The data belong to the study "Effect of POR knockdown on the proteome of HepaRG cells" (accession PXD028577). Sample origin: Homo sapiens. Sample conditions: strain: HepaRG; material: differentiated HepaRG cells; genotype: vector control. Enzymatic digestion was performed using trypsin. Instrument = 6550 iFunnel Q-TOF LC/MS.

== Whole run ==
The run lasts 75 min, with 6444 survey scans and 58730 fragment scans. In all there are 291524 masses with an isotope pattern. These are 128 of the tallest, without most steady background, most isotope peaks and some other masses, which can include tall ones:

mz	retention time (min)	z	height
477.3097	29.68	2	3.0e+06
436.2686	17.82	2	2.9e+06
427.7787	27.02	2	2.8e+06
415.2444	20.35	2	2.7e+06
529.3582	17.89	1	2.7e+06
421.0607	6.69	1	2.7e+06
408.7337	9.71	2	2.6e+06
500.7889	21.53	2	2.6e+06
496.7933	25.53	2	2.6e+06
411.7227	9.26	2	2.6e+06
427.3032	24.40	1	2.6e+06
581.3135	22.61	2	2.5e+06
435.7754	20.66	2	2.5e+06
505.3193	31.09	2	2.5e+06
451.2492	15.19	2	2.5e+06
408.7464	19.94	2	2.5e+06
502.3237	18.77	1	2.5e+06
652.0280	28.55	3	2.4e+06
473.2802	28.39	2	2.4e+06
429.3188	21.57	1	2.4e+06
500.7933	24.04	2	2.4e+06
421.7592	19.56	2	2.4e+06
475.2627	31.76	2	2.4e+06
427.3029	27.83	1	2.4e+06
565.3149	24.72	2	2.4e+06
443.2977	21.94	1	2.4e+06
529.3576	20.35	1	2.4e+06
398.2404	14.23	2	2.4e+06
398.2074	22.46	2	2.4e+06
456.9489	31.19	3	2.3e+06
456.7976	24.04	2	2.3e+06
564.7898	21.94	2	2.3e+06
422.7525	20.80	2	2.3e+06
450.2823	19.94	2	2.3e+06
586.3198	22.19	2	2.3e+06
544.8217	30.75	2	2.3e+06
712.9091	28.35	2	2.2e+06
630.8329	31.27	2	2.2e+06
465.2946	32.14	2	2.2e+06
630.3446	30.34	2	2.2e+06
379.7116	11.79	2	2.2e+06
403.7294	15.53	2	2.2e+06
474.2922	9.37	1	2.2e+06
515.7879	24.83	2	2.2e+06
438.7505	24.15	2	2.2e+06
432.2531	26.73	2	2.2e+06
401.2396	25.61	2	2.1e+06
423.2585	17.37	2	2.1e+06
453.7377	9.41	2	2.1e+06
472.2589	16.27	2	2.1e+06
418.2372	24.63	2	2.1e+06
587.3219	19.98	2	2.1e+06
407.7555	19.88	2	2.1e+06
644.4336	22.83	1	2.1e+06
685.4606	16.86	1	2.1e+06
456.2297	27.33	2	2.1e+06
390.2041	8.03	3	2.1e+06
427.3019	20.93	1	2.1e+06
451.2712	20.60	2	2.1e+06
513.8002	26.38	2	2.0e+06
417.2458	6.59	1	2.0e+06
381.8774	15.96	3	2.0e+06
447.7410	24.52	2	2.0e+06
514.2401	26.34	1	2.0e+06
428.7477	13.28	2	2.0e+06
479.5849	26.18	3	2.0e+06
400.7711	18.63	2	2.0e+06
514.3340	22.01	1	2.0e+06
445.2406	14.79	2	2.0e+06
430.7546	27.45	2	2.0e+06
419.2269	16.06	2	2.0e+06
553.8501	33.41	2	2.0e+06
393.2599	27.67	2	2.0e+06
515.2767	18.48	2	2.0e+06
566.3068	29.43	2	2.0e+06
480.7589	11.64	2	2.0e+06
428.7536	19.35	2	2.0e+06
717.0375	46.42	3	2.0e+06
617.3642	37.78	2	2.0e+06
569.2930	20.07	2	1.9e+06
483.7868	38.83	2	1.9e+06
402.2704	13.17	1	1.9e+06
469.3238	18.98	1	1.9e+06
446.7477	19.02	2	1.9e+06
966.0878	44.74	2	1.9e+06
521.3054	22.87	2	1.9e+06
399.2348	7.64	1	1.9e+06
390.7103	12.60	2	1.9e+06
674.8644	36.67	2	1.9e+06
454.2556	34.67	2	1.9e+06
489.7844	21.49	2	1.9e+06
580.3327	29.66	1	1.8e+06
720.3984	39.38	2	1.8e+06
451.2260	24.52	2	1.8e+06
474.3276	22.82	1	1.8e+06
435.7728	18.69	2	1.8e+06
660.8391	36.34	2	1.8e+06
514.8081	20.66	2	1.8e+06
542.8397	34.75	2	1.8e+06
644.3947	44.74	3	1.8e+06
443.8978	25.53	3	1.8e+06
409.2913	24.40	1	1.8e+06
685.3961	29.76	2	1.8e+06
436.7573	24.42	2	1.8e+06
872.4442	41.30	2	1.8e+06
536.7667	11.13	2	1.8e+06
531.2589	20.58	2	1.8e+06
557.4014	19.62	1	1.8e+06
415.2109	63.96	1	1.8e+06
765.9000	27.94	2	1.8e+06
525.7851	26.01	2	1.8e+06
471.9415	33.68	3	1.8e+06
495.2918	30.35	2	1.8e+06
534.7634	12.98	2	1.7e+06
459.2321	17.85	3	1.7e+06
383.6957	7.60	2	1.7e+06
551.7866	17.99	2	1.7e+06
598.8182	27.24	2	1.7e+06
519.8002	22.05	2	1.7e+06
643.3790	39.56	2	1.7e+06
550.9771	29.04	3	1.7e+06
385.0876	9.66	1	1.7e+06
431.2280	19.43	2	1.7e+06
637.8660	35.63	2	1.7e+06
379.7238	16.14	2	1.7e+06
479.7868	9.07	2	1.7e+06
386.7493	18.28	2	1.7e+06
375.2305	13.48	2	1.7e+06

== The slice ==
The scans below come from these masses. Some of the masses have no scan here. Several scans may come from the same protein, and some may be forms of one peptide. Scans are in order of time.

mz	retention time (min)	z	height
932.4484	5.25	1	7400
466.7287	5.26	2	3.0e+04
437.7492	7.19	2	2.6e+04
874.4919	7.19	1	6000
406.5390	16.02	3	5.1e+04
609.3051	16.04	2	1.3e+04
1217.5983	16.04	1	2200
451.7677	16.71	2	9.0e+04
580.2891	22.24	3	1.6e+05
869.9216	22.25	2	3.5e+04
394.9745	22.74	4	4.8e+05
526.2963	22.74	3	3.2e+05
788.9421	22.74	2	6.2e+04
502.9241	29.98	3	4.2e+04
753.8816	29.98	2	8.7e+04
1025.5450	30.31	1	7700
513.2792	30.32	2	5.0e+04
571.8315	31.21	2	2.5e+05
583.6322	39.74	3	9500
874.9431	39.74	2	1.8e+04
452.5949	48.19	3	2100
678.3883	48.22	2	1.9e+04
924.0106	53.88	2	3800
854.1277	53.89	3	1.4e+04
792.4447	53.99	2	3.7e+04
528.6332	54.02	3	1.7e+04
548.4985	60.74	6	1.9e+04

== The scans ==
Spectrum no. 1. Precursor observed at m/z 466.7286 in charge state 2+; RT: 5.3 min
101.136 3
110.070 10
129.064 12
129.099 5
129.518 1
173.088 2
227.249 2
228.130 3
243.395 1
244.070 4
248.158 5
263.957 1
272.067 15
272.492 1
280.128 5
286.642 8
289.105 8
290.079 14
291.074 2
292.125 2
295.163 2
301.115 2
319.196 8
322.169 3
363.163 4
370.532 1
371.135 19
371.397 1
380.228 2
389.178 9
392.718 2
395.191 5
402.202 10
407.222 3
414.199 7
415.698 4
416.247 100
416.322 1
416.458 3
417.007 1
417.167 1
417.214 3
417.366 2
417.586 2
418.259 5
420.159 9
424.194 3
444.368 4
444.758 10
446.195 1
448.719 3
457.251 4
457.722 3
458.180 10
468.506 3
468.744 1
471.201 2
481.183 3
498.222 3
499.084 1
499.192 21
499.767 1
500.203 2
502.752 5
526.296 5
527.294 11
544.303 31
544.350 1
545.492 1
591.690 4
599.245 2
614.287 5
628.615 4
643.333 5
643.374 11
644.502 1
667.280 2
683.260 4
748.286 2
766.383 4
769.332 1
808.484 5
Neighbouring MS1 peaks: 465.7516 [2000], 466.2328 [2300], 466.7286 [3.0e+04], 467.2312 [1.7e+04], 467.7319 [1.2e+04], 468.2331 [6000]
Match: EC(+57.02)VQPATK 99%
Fragment annotation:
m/z 416.247: y4
m/z 544.303: y5
m/z 499.192: b4-H2O
m/z 371.135: b3-H2O
m/z 272.067: b2-H2O
m/z 290.079: b2
m/z 643.374: y6
m/z 402.202: y7^2+
m/z 319.196: y3
m/z 248.158: y2
m/z 526.296: y5-H2O
m/z 228.130: internal VQ
m/z 457.722: p-H2O^2+
m/z 667.280: b6-H2O

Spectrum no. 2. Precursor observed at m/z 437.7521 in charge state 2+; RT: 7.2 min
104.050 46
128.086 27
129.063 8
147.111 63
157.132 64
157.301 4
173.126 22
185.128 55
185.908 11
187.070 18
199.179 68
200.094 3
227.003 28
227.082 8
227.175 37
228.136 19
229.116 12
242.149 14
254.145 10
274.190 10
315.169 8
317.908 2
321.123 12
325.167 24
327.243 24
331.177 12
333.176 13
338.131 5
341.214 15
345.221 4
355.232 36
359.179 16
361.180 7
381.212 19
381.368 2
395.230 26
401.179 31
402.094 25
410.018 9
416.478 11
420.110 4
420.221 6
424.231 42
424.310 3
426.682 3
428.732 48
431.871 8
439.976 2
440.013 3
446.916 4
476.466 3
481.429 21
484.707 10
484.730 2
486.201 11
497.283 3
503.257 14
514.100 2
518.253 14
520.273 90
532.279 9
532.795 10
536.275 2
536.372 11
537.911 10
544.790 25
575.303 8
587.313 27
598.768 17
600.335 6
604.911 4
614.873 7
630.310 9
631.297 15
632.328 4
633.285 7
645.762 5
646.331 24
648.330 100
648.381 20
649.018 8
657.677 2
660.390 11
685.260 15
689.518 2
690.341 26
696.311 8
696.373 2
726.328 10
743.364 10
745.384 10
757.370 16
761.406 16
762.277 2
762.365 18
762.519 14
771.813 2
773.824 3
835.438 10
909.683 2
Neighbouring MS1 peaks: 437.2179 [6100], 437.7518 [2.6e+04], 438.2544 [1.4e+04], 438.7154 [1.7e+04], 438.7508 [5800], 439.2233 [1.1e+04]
Match: LLQSTGQK 90%
Fragment annotation:
m/z 648.330: y6
m/z 520.273: y5
m/z 199.179: a2
m/z 147.111: y1
m/z 227.175: b2
m/z 355.232: b3
m/z 327.243: a3
m/z 381.212: y7^2+
m/z 761.406: y7
m/z 631.297: y6-NH3
m/z 630.310: y6-H2O
m/z 315.169: y3-NH3
m/z 600.335: b6

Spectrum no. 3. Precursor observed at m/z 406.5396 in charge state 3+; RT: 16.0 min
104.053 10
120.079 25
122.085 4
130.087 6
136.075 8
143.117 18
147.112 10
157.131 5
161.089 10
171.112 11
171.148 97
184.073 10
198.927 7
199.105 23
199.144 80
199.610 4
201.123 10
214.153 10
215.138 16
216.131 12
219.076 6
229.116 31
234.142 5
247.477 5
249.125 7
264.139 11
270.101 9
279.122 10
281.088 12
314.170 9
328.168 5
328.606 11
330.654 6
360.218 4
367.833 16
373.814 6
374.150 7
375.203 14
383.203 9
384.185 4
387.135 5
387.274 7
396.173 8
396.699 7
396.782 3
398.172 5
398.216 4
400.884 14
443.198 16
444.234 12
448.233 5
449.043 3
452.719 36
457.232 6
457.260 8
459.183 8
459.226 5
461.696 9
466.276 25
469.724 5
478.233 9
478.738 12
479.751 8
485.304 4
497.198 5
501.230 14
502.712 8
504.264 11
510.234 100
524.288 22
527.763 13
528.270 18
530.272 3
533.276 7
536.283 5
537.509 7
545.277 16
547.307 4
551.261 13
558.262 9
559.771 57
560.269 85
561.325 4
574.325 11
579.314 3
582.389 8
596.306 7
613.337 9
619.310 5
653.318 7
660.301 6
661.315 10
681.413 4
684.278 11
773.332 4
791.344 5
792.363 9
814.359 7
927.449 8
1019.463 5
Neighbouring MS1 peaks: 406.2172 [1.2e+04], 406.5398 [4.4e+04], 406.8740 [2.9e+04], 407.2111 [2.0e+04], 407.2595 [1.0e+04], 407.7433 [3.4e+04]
Match: VVDLMAHM(+15.99)ASK 95%
Fragment annotation:
m/z 510.234: y9^2+
m/z 171.148: a2
m/z 199.144: b2
m/z 559.771: y10^2+
m/z 452.719: y8^2+
m/z 501.230: y9-H2O^2+
m/z 551.261: y10-NH3^2+
m/z 216.131: y2-H2O
m/z 104.053: imm. M
m/z 147.112: y1
m/z 478.233: y9-CH4SO^2+
m/z 314.170: b3
m/z 396.173: y7^2+
m/z 660.301: y6
m/z 330.654: y6^2+
m/z 130.087: y1-NH3
m/z 791.344: y7
m/z 234.142: y2
m/z 459.226: internal VDLM
m/z 1019.463: y9
m/z 773.332: y7-H2O

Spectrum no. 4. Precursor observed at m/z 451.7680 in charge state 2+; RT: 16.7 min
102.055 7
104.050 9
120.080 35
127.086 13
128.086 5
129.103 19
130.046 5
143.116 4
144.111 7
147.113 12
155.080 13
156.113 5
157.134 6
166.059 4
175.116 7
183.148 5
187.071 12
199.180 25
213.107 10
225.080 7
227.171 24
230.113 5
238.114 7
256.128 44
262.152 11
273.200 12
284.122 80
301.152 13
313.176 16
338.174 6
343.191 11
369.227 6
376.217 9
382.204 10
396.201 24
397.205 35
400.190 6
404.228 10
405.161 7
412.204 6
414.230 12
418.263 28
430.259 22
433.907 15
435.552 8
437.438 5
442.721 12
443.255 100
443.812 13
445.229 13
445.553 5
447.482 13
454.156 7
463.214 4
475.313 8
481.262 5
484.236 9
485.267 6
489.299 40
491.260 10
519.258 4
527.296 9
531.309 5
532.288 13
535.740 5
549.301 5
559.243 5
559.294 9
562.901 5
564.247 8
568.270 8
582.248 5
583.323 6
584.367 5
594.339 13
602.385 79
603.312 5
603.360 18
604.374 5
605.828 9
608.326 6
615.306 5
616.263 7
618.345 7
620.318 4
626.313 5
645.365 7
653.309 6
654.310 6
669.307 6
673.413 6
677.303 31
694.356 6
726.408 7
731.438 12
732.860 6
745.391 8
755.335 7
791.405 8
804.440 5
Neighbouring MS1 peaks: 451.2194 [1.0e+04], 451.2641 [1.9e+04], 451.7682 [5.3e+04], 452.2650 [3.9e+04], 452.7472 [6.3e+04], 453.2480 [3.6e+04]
Match: K(+43.01)ELASALK 70%; alternatively (+43.01)-KELASALK 20%
Fragment annotation (first sequence):
m/z 443.255: p-NH3^2+
m/z 284.122: b2-NH3
m/z 602.385: y6
m/z 489.299: y5
m/z 397.205: b3-NH3
m/z 418.263: y4
m/z 129.103: y1-H2O
m/z 301.152: b2
m/z 147.113: y1
m/z 731.438: y7
m/z 414.230: b3
m/z 102.055: imm. E
m/z 144.111: a1
m/z 485.267: b4
m/z 230.113: internal ASA
m/z 626.313: b6-NH3
m/z 584.367: y6-H2O

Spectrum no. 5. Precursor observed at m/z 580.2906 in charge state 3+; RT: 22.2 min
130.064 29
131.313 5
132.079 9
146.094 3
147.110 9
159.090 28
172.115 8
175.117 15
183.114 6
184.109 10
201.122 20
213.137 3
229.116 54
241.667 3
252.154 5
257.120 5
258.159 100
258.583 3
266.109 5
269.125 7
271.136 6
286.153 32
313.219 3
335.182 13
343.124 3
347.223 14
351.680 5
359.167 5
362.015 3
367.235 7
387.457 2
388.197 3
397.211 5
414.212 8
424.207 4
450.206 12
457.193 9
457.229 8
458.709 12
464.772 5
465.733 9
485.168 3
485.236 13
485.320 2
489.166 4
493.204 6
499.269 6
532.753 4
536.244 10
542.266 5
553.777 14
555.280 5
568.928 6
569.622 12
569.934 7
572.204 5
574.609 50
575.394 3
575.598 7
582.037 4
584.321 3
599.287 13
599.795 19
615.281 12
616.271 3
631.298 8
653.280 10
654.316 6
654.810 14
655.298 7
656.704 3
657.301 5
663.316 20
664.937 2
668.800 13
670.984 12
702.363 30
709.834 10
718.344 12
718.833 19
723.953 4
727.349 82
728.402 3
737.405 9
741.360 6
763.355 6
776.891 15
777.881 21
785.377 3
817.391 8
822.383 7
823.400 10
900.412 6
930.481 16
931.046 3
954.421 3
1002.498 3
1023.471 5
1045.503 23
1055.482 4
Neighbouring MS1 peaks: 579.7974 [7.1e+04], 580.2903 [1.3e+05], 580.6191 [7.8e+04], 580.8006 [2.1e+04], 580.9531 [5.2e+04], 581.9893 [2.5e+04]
Match: WVQQNIAHFGGNPDR 90%
Fragment annotation:
m/z 258.159: a2
m/z 727.349: y13^2+
m/z 574.609: p-NH3^3+
m/z 286.153: b2
m/z 159.090: imm. W
m/z 663.316: y12^2+
m/z 718.833: y13-NH3^2+
m/z 175.117: y1
m/z 654.810: y12-NH3^2+
m/z 553.777: b9-H2O^2+
m/z 485.236: y13^3+
m/z 599.287: y11^2+
m/z 450.206: y8^2+
m/z 615.281: y6
m/z 718.344: y13-H2O^2+
m/z 823.400: b7-NH3
m/z 414.212: b3
m/z 269.125: internal GNP
m/z 654.316: y12-H2O^2+
m/z 542.266: b4
Likely interfering peptide: IDIDPEETVK [z=2] - b2 229.116, b4 457.229, y6 702.363, y7 817.391, y9 1045.503

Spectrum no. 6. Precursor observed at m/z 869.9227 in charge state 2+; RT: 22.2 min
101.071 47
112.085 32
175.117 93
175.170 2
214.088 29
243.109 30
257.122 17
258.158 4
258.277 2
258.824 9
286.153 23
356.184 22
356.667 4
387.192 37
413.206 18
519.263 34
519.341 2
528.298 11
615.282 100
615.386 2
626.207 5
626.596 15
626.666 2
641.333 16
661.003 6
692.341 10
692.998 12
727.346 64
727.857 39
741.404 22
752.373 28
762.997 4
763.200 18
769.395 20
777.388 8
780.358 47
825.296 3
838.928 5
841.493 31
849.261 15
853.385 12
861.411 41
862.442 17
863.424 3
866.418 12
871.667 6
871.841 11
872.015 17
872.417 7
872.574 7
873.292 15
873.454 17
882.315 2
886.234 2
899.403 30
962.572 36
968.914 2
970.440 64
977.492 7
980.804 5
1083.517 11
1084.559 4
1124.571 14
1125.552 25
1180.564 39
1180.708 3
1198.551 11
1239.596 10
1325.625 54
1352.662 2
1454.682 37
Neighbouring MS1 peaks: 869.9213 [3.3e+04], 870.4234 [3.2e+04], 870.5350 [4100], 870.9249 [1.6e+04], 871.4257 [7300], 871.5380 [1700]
The same neutral mass as scan 5, in a different charge state and at about the same time. Shared peaks include that scan's b2, y1, y6 and y13^2+.
Match: WVQQNIAHFGGNPDR 99%
Fragment annotation:
m/z 615.282: y6
m/z 175.117: y1
m/z 727.346: y13^2+
m/z 970.440: y9
m/z 1325.625: y12
m/z 101.071: imm. Q
m/z 861.411: p-NH3^2+
m/z 387.192: y3
m/z 112.085: imm. R-NH3
m/z 243.109: internal QN
m/z 899.403: y8
m/z 752.373: b6-NH3
m/z 286.153: b2
m/z 741.404: a6
m/z 769.395: b6
m/z 257.122: internal QQ
m/z 1124.571: b9
m/z 1083.517: y10
m/z 977.492: b8
m/z 258.158: a2
m/z 1352.662: b12

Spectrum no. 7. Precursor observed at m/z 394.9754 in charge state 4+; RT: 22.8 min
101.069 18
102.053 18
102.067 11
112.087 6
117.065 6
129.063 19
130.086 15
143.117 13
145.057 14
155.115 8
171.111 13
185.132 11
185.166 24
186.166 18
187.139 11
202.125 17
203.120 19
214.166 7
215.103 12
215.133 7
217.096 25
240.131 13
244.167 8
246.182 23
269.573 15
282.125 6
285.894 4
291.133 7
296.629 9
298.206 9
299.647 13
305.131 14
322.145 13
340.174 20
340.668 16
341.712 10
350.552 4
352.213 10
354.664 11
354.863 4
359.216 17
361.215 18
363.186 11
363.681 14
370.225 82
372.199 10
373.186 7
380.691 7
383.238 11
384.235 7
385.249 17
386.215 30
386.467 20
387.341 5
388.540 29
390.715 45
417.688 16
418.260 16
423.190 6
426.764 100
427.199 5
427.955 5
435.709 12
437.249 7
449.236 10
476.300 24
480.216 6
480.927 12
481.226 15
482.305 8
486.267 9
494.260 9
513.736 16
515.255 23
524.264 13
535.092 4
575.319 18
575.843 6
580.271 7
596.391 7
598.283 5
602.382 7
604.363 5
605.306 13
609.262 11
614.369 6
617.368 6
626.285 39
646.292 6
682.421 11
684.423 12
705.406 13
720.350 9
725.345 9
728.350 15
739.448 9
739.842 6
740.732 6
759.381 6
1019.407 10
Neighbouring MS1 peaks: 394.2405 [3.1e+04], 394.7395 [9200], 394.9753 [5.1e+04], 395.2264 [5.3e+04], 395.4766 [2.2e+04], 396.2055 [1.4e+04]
Match: TTHTGQVLGSLVHVK 99%
Fragment annotation:
m/z 426.764: y8^2+
m/z 370.225: y7^2+
m/z 390.715: p-NH3^4+
m/z 626.285: b6
m/z 476.300: y9^2+
m/z 246.182: y2
m/z 101.069: imm. Q
m/z 361.215: y7-H2O^2+
m/z 418.260: y8-NH3^2+
m/z 130.086: y1-NH3
m/z 305.131: b6-NH3^2+
m/z 322.145: b3-H2O
m/z 354.664: b7-NH3^2+
m/z 682.421: y6
m/z 609.262: b6-NH3
m/z 383.238: y3
m/z 363.186: b7^2+
m/z 341.712: y6^2+
m/z 739.448: y7
m/z 725.345: b7
m/z 298.206: y5^2+
m/z 482.305: y4
m/z 437.249: internal SLVH
m/z 480.216: b5-H2O
m/z 423.190: b4-H2O

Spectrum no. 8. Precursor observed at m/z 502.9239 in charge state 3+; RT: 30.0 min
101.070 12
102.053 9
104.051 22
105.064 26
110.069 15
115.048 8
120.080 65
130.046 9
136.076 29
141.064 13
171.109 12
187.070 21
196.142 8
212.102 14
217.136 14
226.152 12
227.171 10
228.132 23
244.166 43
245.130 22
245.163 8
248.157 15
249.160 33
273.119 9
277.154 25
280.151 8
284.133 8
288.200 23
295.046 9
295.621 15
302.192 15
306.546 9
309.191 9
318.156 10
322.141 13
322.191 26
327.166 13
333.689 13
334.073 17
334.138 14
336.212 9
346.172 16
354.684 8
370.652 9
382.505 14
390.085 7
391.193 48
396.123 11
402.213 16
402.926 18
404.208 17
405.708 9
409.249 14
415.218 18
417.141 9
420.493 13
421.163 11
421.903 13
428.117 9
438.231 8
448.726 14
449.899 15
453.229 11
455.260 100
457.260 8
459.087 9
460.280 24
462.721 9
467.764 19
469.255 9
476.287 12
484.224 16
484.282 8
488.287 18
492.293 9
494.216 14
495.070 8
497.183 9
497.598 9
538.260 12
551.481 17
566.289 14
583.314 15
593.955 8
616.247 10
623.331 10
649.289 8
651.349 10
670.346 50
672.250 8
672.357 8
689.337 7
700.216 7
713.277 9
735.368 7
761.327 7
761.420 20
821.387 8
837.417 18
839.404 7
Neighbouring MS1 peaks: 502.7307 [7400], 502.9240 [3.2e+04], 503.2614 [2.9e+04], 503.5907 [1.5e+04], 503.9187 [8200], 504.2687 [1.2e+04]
Match: YLNIFGESQPNPK 99%
Fragment annotation:
m/z 455.260: y4
m/z 120.080: imm. F
m/z 670.346: y6
m/z 391.193: b3
m/z 244.166: y2
m/z 249.160: a2
m/z 136.076: imm. Y
m/z 277.154: b2
m/z 228.132: y4^2+
m/z 837.417: b7
m/z 488.287: internal LNIF
m/z 583.314: y5
m/z 334.138: internal FGE
m/z 566.289: y5-NH3
m/z 327.166: y6-NH3^2+
m/z 101.070: imm. Q
m/z 226.152: y2-H2O
m/z 651.349: b5
m/z 438.231: y4-NH3
m/z 672.357: y12^2+
m/z 839.404: y8-NH3

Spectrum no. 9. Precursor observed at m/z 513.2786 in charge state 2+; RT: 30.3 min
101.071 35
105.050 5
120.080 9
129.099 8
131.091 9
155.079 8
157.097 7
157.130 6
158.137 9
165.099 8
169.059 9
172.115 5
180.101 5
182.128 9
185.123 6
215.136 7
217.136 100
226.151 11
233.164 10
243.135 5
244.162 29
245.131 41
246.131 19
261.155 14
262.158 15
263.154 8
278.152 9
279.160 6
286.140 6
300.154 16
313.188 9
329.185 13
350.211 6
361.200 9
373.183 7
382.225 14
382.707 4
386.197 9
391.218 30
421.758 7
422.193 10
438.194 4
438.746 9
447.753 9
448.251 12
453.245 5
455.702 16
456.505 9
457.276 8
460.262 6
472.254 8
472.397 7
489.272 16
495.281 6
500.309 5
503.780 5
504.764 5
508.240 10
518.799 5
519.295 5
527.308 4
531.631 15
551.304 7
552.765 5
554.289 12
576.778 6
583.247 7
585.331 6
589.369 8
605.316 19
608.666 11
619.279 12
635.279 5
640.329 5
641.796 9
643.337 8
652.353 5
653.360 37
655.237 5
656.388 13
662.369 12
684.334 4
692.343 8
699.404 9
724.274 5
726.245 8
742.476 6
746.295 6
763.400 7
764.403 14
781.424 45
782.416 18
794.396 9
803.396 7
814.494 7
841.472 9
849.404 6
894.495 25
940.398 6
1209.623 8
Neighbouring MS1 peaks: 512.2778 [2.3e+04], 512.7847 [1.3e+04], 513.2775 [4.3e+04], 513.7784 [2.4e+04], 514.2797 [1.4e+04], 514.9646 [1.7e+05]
Match: MIQVYFPK 99%
Fragment annotation:
m/z 217.136: a2
m/z 781.424: y6
m/z 245.131: b2
m/z 653.360: y5
m/z 101.071: imm. Q
m/z 391.218: y6^2+
m/z 244.162: y2
m/z 894.495: y7
m/z 764.403: y6-NH3
m/z 554.289: y4
m/z 226.151: y2-H2O
m/z 120.080: imm. F
m/z 447.753: y7^2+
m/z 472.254: b4
m/z 373.183: b3
m/z 504.764: p-NH3^2+
m/z 382.707: y6-NH3^2+

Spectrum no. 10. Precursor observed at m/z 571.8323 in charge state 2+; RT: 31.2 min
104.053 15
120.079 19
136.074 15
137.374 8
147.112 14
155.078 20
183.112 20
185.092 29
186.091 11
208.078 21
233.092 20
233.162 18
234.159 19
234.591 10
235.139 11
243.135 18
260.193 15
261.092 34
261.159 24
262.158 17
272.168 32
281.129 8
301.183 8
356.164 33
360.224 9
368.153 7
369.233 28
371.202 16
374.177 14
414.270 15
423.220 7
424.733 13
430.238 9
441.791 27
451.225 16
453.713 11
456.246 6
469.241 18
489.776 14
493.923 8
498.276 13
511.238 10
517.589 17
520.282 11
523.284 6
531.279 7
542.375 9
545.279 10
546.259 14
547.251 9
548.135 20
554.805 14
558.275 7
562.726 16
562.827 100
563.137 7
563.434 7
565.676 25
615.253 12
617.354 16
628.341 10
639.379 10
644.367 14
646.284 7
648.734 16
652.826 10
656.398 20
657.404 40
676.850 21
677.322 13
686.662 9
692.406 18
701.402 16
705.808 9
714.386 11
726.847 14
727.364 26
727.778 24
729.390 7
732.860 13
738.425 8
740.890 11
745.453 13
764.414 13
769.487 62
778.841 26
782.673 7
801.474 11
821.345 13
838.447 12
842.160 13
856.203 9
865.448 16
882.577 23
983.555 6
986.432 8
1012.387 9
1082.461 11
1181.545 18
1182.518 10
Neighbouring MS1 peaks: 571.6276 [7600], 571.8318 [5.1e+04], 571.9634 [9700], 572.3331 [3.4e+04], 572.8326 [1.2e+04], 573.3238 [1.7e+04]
Match: LDIQMKLPGK 90%
Fragment annotation:
m/z 562.827: p-H2O^2+
m/z 701.402: a6
m/z 414.270: y4
m/z 104.053: imm. M
m/z 489.776: b9-H2O^2+
m/z 147.112: y1
m/z 801.474: y7
m/z 542.375: y5
m/z 301.183: y3
m/z 729.390: b6

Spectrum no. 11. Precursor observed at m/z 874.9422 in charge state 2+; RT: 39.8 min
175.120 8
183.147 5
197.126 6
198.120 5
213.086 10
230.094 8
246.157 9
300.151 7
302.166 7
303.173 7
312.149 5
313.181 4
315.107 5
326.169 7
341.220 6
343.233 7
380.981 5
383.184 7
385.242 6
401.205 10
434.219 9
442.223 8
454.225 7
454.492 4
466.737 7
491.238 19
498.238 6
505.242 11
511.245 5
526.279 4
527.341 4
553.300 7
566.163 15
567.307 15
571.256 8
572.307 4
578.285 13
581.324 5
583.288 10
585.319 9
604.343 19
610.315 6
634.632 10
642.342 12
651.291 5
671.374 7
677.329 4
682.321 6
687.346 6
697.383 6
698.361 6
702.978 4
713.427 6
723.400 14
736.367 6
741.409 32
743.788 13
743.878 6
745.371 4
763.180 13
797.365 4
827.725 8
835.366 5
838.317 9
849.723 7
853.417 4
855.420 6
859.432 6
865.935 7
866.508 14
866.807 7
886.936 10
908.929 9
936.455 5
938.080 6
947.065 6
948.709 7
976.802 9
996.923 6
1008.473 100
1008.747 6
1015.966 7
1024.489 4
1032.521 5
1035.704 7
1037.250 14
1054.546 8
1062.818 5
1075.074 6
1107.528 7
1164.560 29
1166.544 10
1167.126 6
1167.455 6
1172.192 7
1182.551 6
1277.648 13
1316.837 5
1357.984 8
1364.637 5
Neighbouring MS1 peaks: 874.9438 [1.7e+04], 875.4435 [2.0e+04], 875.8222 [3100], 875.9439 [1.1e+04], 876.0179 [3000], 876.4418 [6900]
Match: AAVETLGVPC(+57.02)FLGGMAR 99%
Fragment annotation:
m/z 1008.473: y9
m/z 741.409: b8
m/z 1164.560: y11
m/z 491.238: y5
m/z 567.307: b6-H2O
m/z 723.400: b8-H2O
m/z 1277.648: y12
m/z 642.342: b7
m/z 401.205: internal AVET
m/z 246.157: y2
m/z 585.319: b6
m/z 434.219: y4
m/z 175.120: y1
m/z 454.225: b5-H2O
m/z 865.935: p-H2O^2+
m/z 1107.528: y10
m/z 745.371: y14-H2O^2+

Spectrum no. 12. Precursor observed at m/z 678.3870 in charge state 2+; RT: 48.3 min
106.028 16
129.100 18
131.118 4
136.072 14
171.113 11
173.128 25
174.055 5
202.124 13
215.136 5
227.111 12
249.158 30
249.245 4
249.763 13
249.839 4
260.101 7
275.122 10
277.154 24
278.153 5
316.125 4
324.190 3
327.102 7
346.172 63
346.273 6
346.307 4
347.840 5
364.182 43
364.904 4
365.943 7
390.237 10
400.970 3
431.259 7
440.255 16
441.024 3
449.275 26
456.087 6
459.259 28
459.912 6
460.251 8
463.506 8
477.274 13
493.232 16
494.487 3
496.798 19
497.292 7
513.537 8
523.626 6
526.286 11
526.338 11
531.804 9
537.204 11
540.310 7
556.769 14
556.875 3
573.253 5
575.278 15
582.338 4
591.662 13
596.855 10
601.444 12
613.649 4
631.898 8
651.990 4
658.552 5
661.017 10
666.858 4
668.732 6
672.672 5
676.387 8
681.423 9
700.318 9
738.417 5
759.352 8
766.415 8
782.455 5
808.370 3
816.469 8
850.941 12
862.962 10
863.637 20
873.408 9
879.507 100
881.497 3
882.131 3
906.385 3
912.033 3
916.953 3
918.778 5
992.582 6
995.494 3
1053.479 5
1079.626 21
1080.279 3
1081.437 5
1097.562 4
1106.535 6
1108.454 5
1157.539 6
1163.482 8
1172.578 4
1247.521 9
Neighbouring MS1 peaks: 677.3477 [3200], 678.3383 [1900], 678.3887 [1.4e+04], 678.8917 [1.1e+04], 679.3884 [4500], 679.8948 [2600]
Match: YLSIPTVFFLR 99%
Fragment annotation:
m/z 879.507: y7
m/z 346.172: b3-H2O
m/z 364.182: b3
m/z 249.158: a2
m/z 459.259: b4-H2O
m/z 449.275: a4
m/z 277.154: b2
m/z 1079.626: y9
m/z 496.798: y8^2+
m/z 440.255: y7^2+
m/z 477.274: b4
m/z 596.855: y10^2+
m/z 531.804: y9-NH3^2+
m/z 540.310: y9^2+
m/z 431.259: y7-H2O^2+
m/z 992.582: y8
m/z 782.455: y6
m/z 582.338: y4

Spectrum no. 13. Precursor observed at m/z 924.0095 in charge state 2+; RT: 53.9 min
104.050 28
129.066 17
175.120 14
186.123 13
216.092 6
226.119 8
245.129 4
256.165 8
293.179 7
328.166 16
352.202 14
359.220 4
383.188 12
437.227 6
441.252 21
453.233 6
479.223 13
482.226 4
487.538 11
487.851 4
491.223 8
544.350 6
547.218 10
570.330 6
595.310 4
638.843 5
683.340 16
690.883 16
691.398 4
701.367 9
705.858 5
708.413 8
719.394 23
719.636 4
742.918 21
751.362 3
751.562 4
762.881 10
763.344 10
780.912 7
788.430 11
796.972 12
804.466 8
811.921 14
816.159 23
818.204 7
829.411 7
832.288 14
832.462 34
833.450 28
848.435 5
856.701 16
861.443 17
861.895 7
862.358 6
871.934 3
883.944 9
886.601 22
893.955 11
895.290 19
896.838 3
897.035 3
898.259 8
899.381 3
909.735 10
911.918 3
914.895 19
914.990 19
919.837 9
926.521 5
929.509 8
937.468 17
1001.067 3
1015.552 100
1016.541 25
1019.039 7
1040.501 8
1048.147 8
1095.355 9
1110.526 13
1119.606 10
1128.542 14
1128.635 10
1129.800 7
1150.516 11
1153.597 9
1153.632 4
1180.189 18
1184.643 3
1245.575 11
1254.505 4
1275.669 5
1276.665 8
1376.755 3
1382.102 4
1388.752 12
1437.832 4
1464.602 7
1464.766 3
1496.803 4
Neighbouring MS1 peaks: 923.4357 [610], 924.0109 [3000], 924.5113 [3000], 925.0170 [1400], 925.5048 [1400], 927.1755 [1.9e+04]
Match: MLTLLM(+15.99)LPPTFGDLLR 90%
Fragment annotation:
m/z 1015.552: y9
m/z 832.462: b7
m/z 441.252: b4-H2O
m/z 328.166: b3-H2O
m/z 175.120: y1
m/z 1388.752: y12
m/z 1128.635: y10
m/z 701.367: b6-H2O
m/z 929.509: b8
m/z 804.466: a7
m/z 1275.669: y11
m/z 245.129: b2
m/z 1437.832: y13-CH4SO

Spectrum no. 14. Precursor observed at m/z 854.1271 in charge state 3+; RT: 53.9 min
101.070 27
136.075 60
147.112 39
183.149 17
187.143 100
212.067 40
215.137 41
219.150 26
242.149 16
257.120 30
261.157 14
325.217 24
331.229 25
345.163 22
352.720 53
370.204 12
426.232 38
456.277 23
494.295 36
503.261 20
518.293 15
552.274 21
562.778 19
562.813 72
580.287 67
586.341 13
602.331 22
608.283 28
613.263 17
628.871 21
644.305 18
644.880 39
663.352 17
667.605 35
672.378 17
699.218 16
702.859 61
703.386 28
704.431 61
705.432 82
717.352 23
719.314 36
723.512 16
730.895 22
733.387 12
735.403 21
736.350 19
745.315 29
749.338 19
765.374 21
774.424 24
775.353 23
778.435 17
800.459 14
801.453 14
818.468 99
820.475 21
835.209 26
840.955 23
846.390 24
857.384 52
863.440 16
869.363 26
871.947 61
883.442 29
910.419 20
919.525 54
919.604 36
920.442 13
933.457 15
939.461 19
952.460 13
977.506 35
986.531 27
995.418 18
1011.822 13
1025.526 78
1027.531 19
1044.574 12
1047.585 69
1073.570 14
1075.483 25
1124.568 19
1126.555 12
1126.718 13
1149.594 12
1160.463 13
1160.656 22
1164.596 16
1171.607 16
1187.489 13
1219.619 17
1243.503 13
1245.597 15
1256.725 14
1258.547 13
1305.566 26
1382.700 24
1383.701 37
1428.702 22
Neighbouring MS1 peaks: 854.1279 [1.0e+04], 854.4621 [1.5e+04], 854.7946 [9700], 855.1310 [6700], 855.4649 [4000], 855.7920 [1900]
Match: TLETYQQLFYLLQTNPLYLAK 99%
Fragment annotation:
m/z 187.143: a2
m/z 818.468: y7
m/z 1047.585: y9
m/z 704.431: y6
m/z 136.075: imm. Y
m/z 919.525: y8
m/z 352.720: y6^2+
m/z 215.137: b2
m/z 147.112: y1
m/z 426.232: internal TNPL
m/z 1383.701: b11-NH3
m/z 719.314: b6-NH3
m/z 494.295: y4
m/z 977.506: b8
m/z 608.283: b5
m/z 101.070: imm. Q
m/z 331.229: y3
m/z 1382.700: b11-H2O
m/z 846.390: b7-H2O
m/z 456.277: internal LLQT
m/z 1160.656: y10
m/z 628.871: y11-NH3^2+
m/z 1124.568: b9
m/z 736.350: b6
m/z 1164.596: y19-H2O^2+
m/z 518.293: internal YLLQ
m/z 1256.725: y11-NH3
m/z 801.453: y7-NH3
m/z 370.204: internal QQL

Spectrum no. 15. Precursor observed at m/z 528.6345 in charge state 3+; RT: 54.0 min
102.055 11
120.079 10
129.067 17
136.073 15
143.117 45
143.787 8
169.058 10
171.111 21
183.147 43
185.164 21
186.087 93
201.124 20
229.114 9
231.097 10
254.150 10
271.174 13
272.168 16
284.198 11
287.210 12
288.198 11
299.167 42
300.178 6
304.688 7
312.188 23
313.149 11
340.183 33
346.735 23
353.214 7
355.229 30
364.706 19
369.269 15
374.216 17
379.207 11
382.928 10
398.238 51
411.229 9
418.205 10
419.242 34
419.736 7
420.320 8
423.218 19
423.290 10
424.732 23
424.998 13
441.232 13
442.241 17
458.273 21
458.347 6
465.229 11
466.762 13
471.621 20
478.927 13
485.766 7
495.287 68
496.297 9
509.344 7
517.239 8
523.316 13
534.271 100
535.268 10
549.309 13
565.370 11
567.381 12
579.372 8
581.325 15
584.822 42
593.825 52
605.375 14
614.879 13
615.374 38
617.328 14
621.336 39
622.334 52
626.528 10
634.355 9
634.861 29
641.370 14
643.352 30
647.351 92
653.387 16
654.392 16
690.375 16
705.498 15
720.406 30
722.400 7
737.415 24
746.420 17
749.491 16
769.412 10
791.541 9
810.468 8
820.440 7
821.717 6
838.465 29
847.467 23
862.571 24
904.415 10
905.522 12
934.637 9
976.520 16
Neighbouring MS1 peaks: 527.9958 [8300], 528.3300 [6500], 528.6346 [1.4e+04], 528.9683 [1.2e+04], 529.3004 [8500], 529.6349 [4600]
Match: GQLVPLETVLDMLR 99%
Fragment annotation:
m/z 534.271: y4
m/z 186.087: b2
m/z 647.351: y5
m/z 495.287: b5
m/z 593.825: y10^2+
m/z 398.238: b4
m/z 584.822: y10-H2O^2+
m/z 299.167: b3
m/z 419.242: y3
m/z 340.183: internal PLE
m/z 838.465: b8
m/z 737.415: b7
m/z 847.467: y7
m/z 201.124: internal TV
m/z 364.706: y6-H2O^2+
m/z 746.420: y6
m/z 653.387: internal PLETVL
m/z 271.174: a3
m/z 441.232: internal PLET
m/z 102.055: imm. E
m/z 288.198: y2
m/z 231.097: internal ET
m/z 169.058: b2-NH3
m/z 634.355: y11-H2O^2+
m/z 810.468: a8
m/z 517.239: y4-NH3
Likely interfering peptide: AVLAPLIALVYSVPR [z=3] - b2 171.111, y2 272.168, b3 284.198, b4 355.229, y4 458.273, b6 565.370, y5 621.336, b8 749.491, b9 862.571

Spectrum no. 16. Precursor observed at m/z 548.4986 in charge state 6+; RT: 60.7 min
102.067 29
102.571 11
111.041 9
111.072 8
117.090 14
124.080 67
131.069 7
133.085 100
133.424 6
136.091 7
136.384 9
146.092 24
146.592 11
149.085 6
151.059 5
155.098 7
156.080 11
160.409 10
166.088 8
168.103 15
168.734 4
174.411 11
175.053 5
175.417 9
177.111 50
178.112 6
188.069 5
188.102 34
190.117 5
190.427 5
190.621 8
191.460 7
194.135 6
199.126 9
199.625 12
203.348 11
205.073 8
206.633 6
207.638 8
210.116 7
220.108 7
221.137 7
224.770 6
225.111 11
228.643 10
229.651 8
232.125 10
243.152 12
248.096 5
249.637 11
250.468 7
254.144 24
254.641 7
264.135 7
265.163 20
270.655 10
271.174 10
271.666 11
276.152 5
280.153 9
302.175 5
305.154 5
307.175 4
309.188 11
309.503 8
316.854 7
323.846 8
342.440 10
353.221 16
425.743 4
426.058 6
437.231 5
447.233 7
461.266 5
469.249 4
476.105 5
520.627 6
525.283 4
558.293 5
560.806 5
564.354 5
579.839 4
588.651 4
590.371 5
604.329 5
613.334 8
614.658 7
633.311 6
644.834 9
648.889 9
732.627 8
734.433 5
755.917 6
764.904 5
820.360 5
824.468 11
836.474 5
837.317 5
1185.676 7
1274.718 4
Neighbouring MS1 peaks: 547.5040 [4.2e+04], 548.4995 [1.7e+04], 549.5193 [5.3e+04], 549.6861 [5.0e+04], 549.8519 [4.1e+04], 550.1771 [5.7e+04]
Match: not identified

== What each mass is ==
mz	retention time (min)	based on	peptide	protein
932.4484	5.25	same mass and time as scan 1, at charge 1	EC(+57.02)VQPATK	ATP2A2
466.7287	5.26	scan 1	EC(+57.02)VQPATK	ATP2A2
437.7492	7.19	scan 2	LLQSTGQK	CYP7B1
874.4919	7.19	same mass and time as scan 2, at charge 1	LLQSTGQK	CYP7B1
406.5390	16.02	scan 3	VVDLMAHM(+15.99)ASK	GAPDH
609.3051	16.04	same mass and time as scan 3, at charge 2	VVDLMAHM(+15.99)ASK	GAPDH
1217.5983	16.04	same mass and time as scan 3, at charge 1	VVDLMAHM(+15.99)ASK	GAPDH
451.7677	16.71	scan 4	K(+43.01)ELASALK (site uncertain)	ANXA2 (or a close relative)
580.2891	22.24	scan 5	WVQQNIAHFGGNPDR	CES2
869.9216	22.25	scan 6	WVQQNIAHFGGNPDR	CES2
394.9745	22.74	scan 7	TTHTGQVLGSLVHVK	CES2
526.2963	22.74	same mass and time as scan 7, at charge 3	TTHTGQVLGSLVHVK	CES2
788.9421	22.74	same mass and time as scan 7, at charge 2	TTHTGQVLGSLVHVK	CES2
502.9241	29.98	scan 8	YLNIFGESQPNPK	SLC25A13
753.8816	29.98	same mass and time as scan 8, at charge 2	YLNIFGESQPNPK	SLC25A13
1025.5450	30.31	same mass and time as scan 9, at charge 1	MIQVYFPK	MRPS22
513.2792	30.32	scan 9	MIQVYFPK	MRPS22
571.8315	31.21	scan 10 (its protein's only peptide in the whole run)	LDIQMKLPGK	THAP12 (rests on one peptide)
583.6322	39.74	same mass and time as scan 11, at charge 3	AAVETLGVPC(+57.02)FLGGMAR	ILVBL
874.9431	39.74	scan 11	AAVETLGVPC(+57.02)FLGGMAR	ILVBL
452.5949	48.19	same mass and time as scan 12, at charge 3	YLSIPTVFFLR	UGT1A3
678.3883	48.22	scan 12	YLSIPTVFFLR	UGT1A3
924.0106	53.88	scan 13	MLTLLM(+15.99)LPPTFGDLLR	CES2
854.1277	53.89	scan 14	TLETYQQLFYLLQTNPLYLAK	IQGAP2
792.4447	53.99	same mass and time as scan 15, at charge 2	GQLVPLETVLDMLR	AK1
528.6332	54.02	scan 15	GQLVPLETVLDMLR	AK1
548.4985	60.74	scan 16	not assigned	-

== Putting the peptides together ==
- Scans 5, 6, 7 and 13: 3 peptides of Cocaine esterase (CES2, O00748). These scans cover residues 35-49, 207-221 and 375-390 of its 559 residues.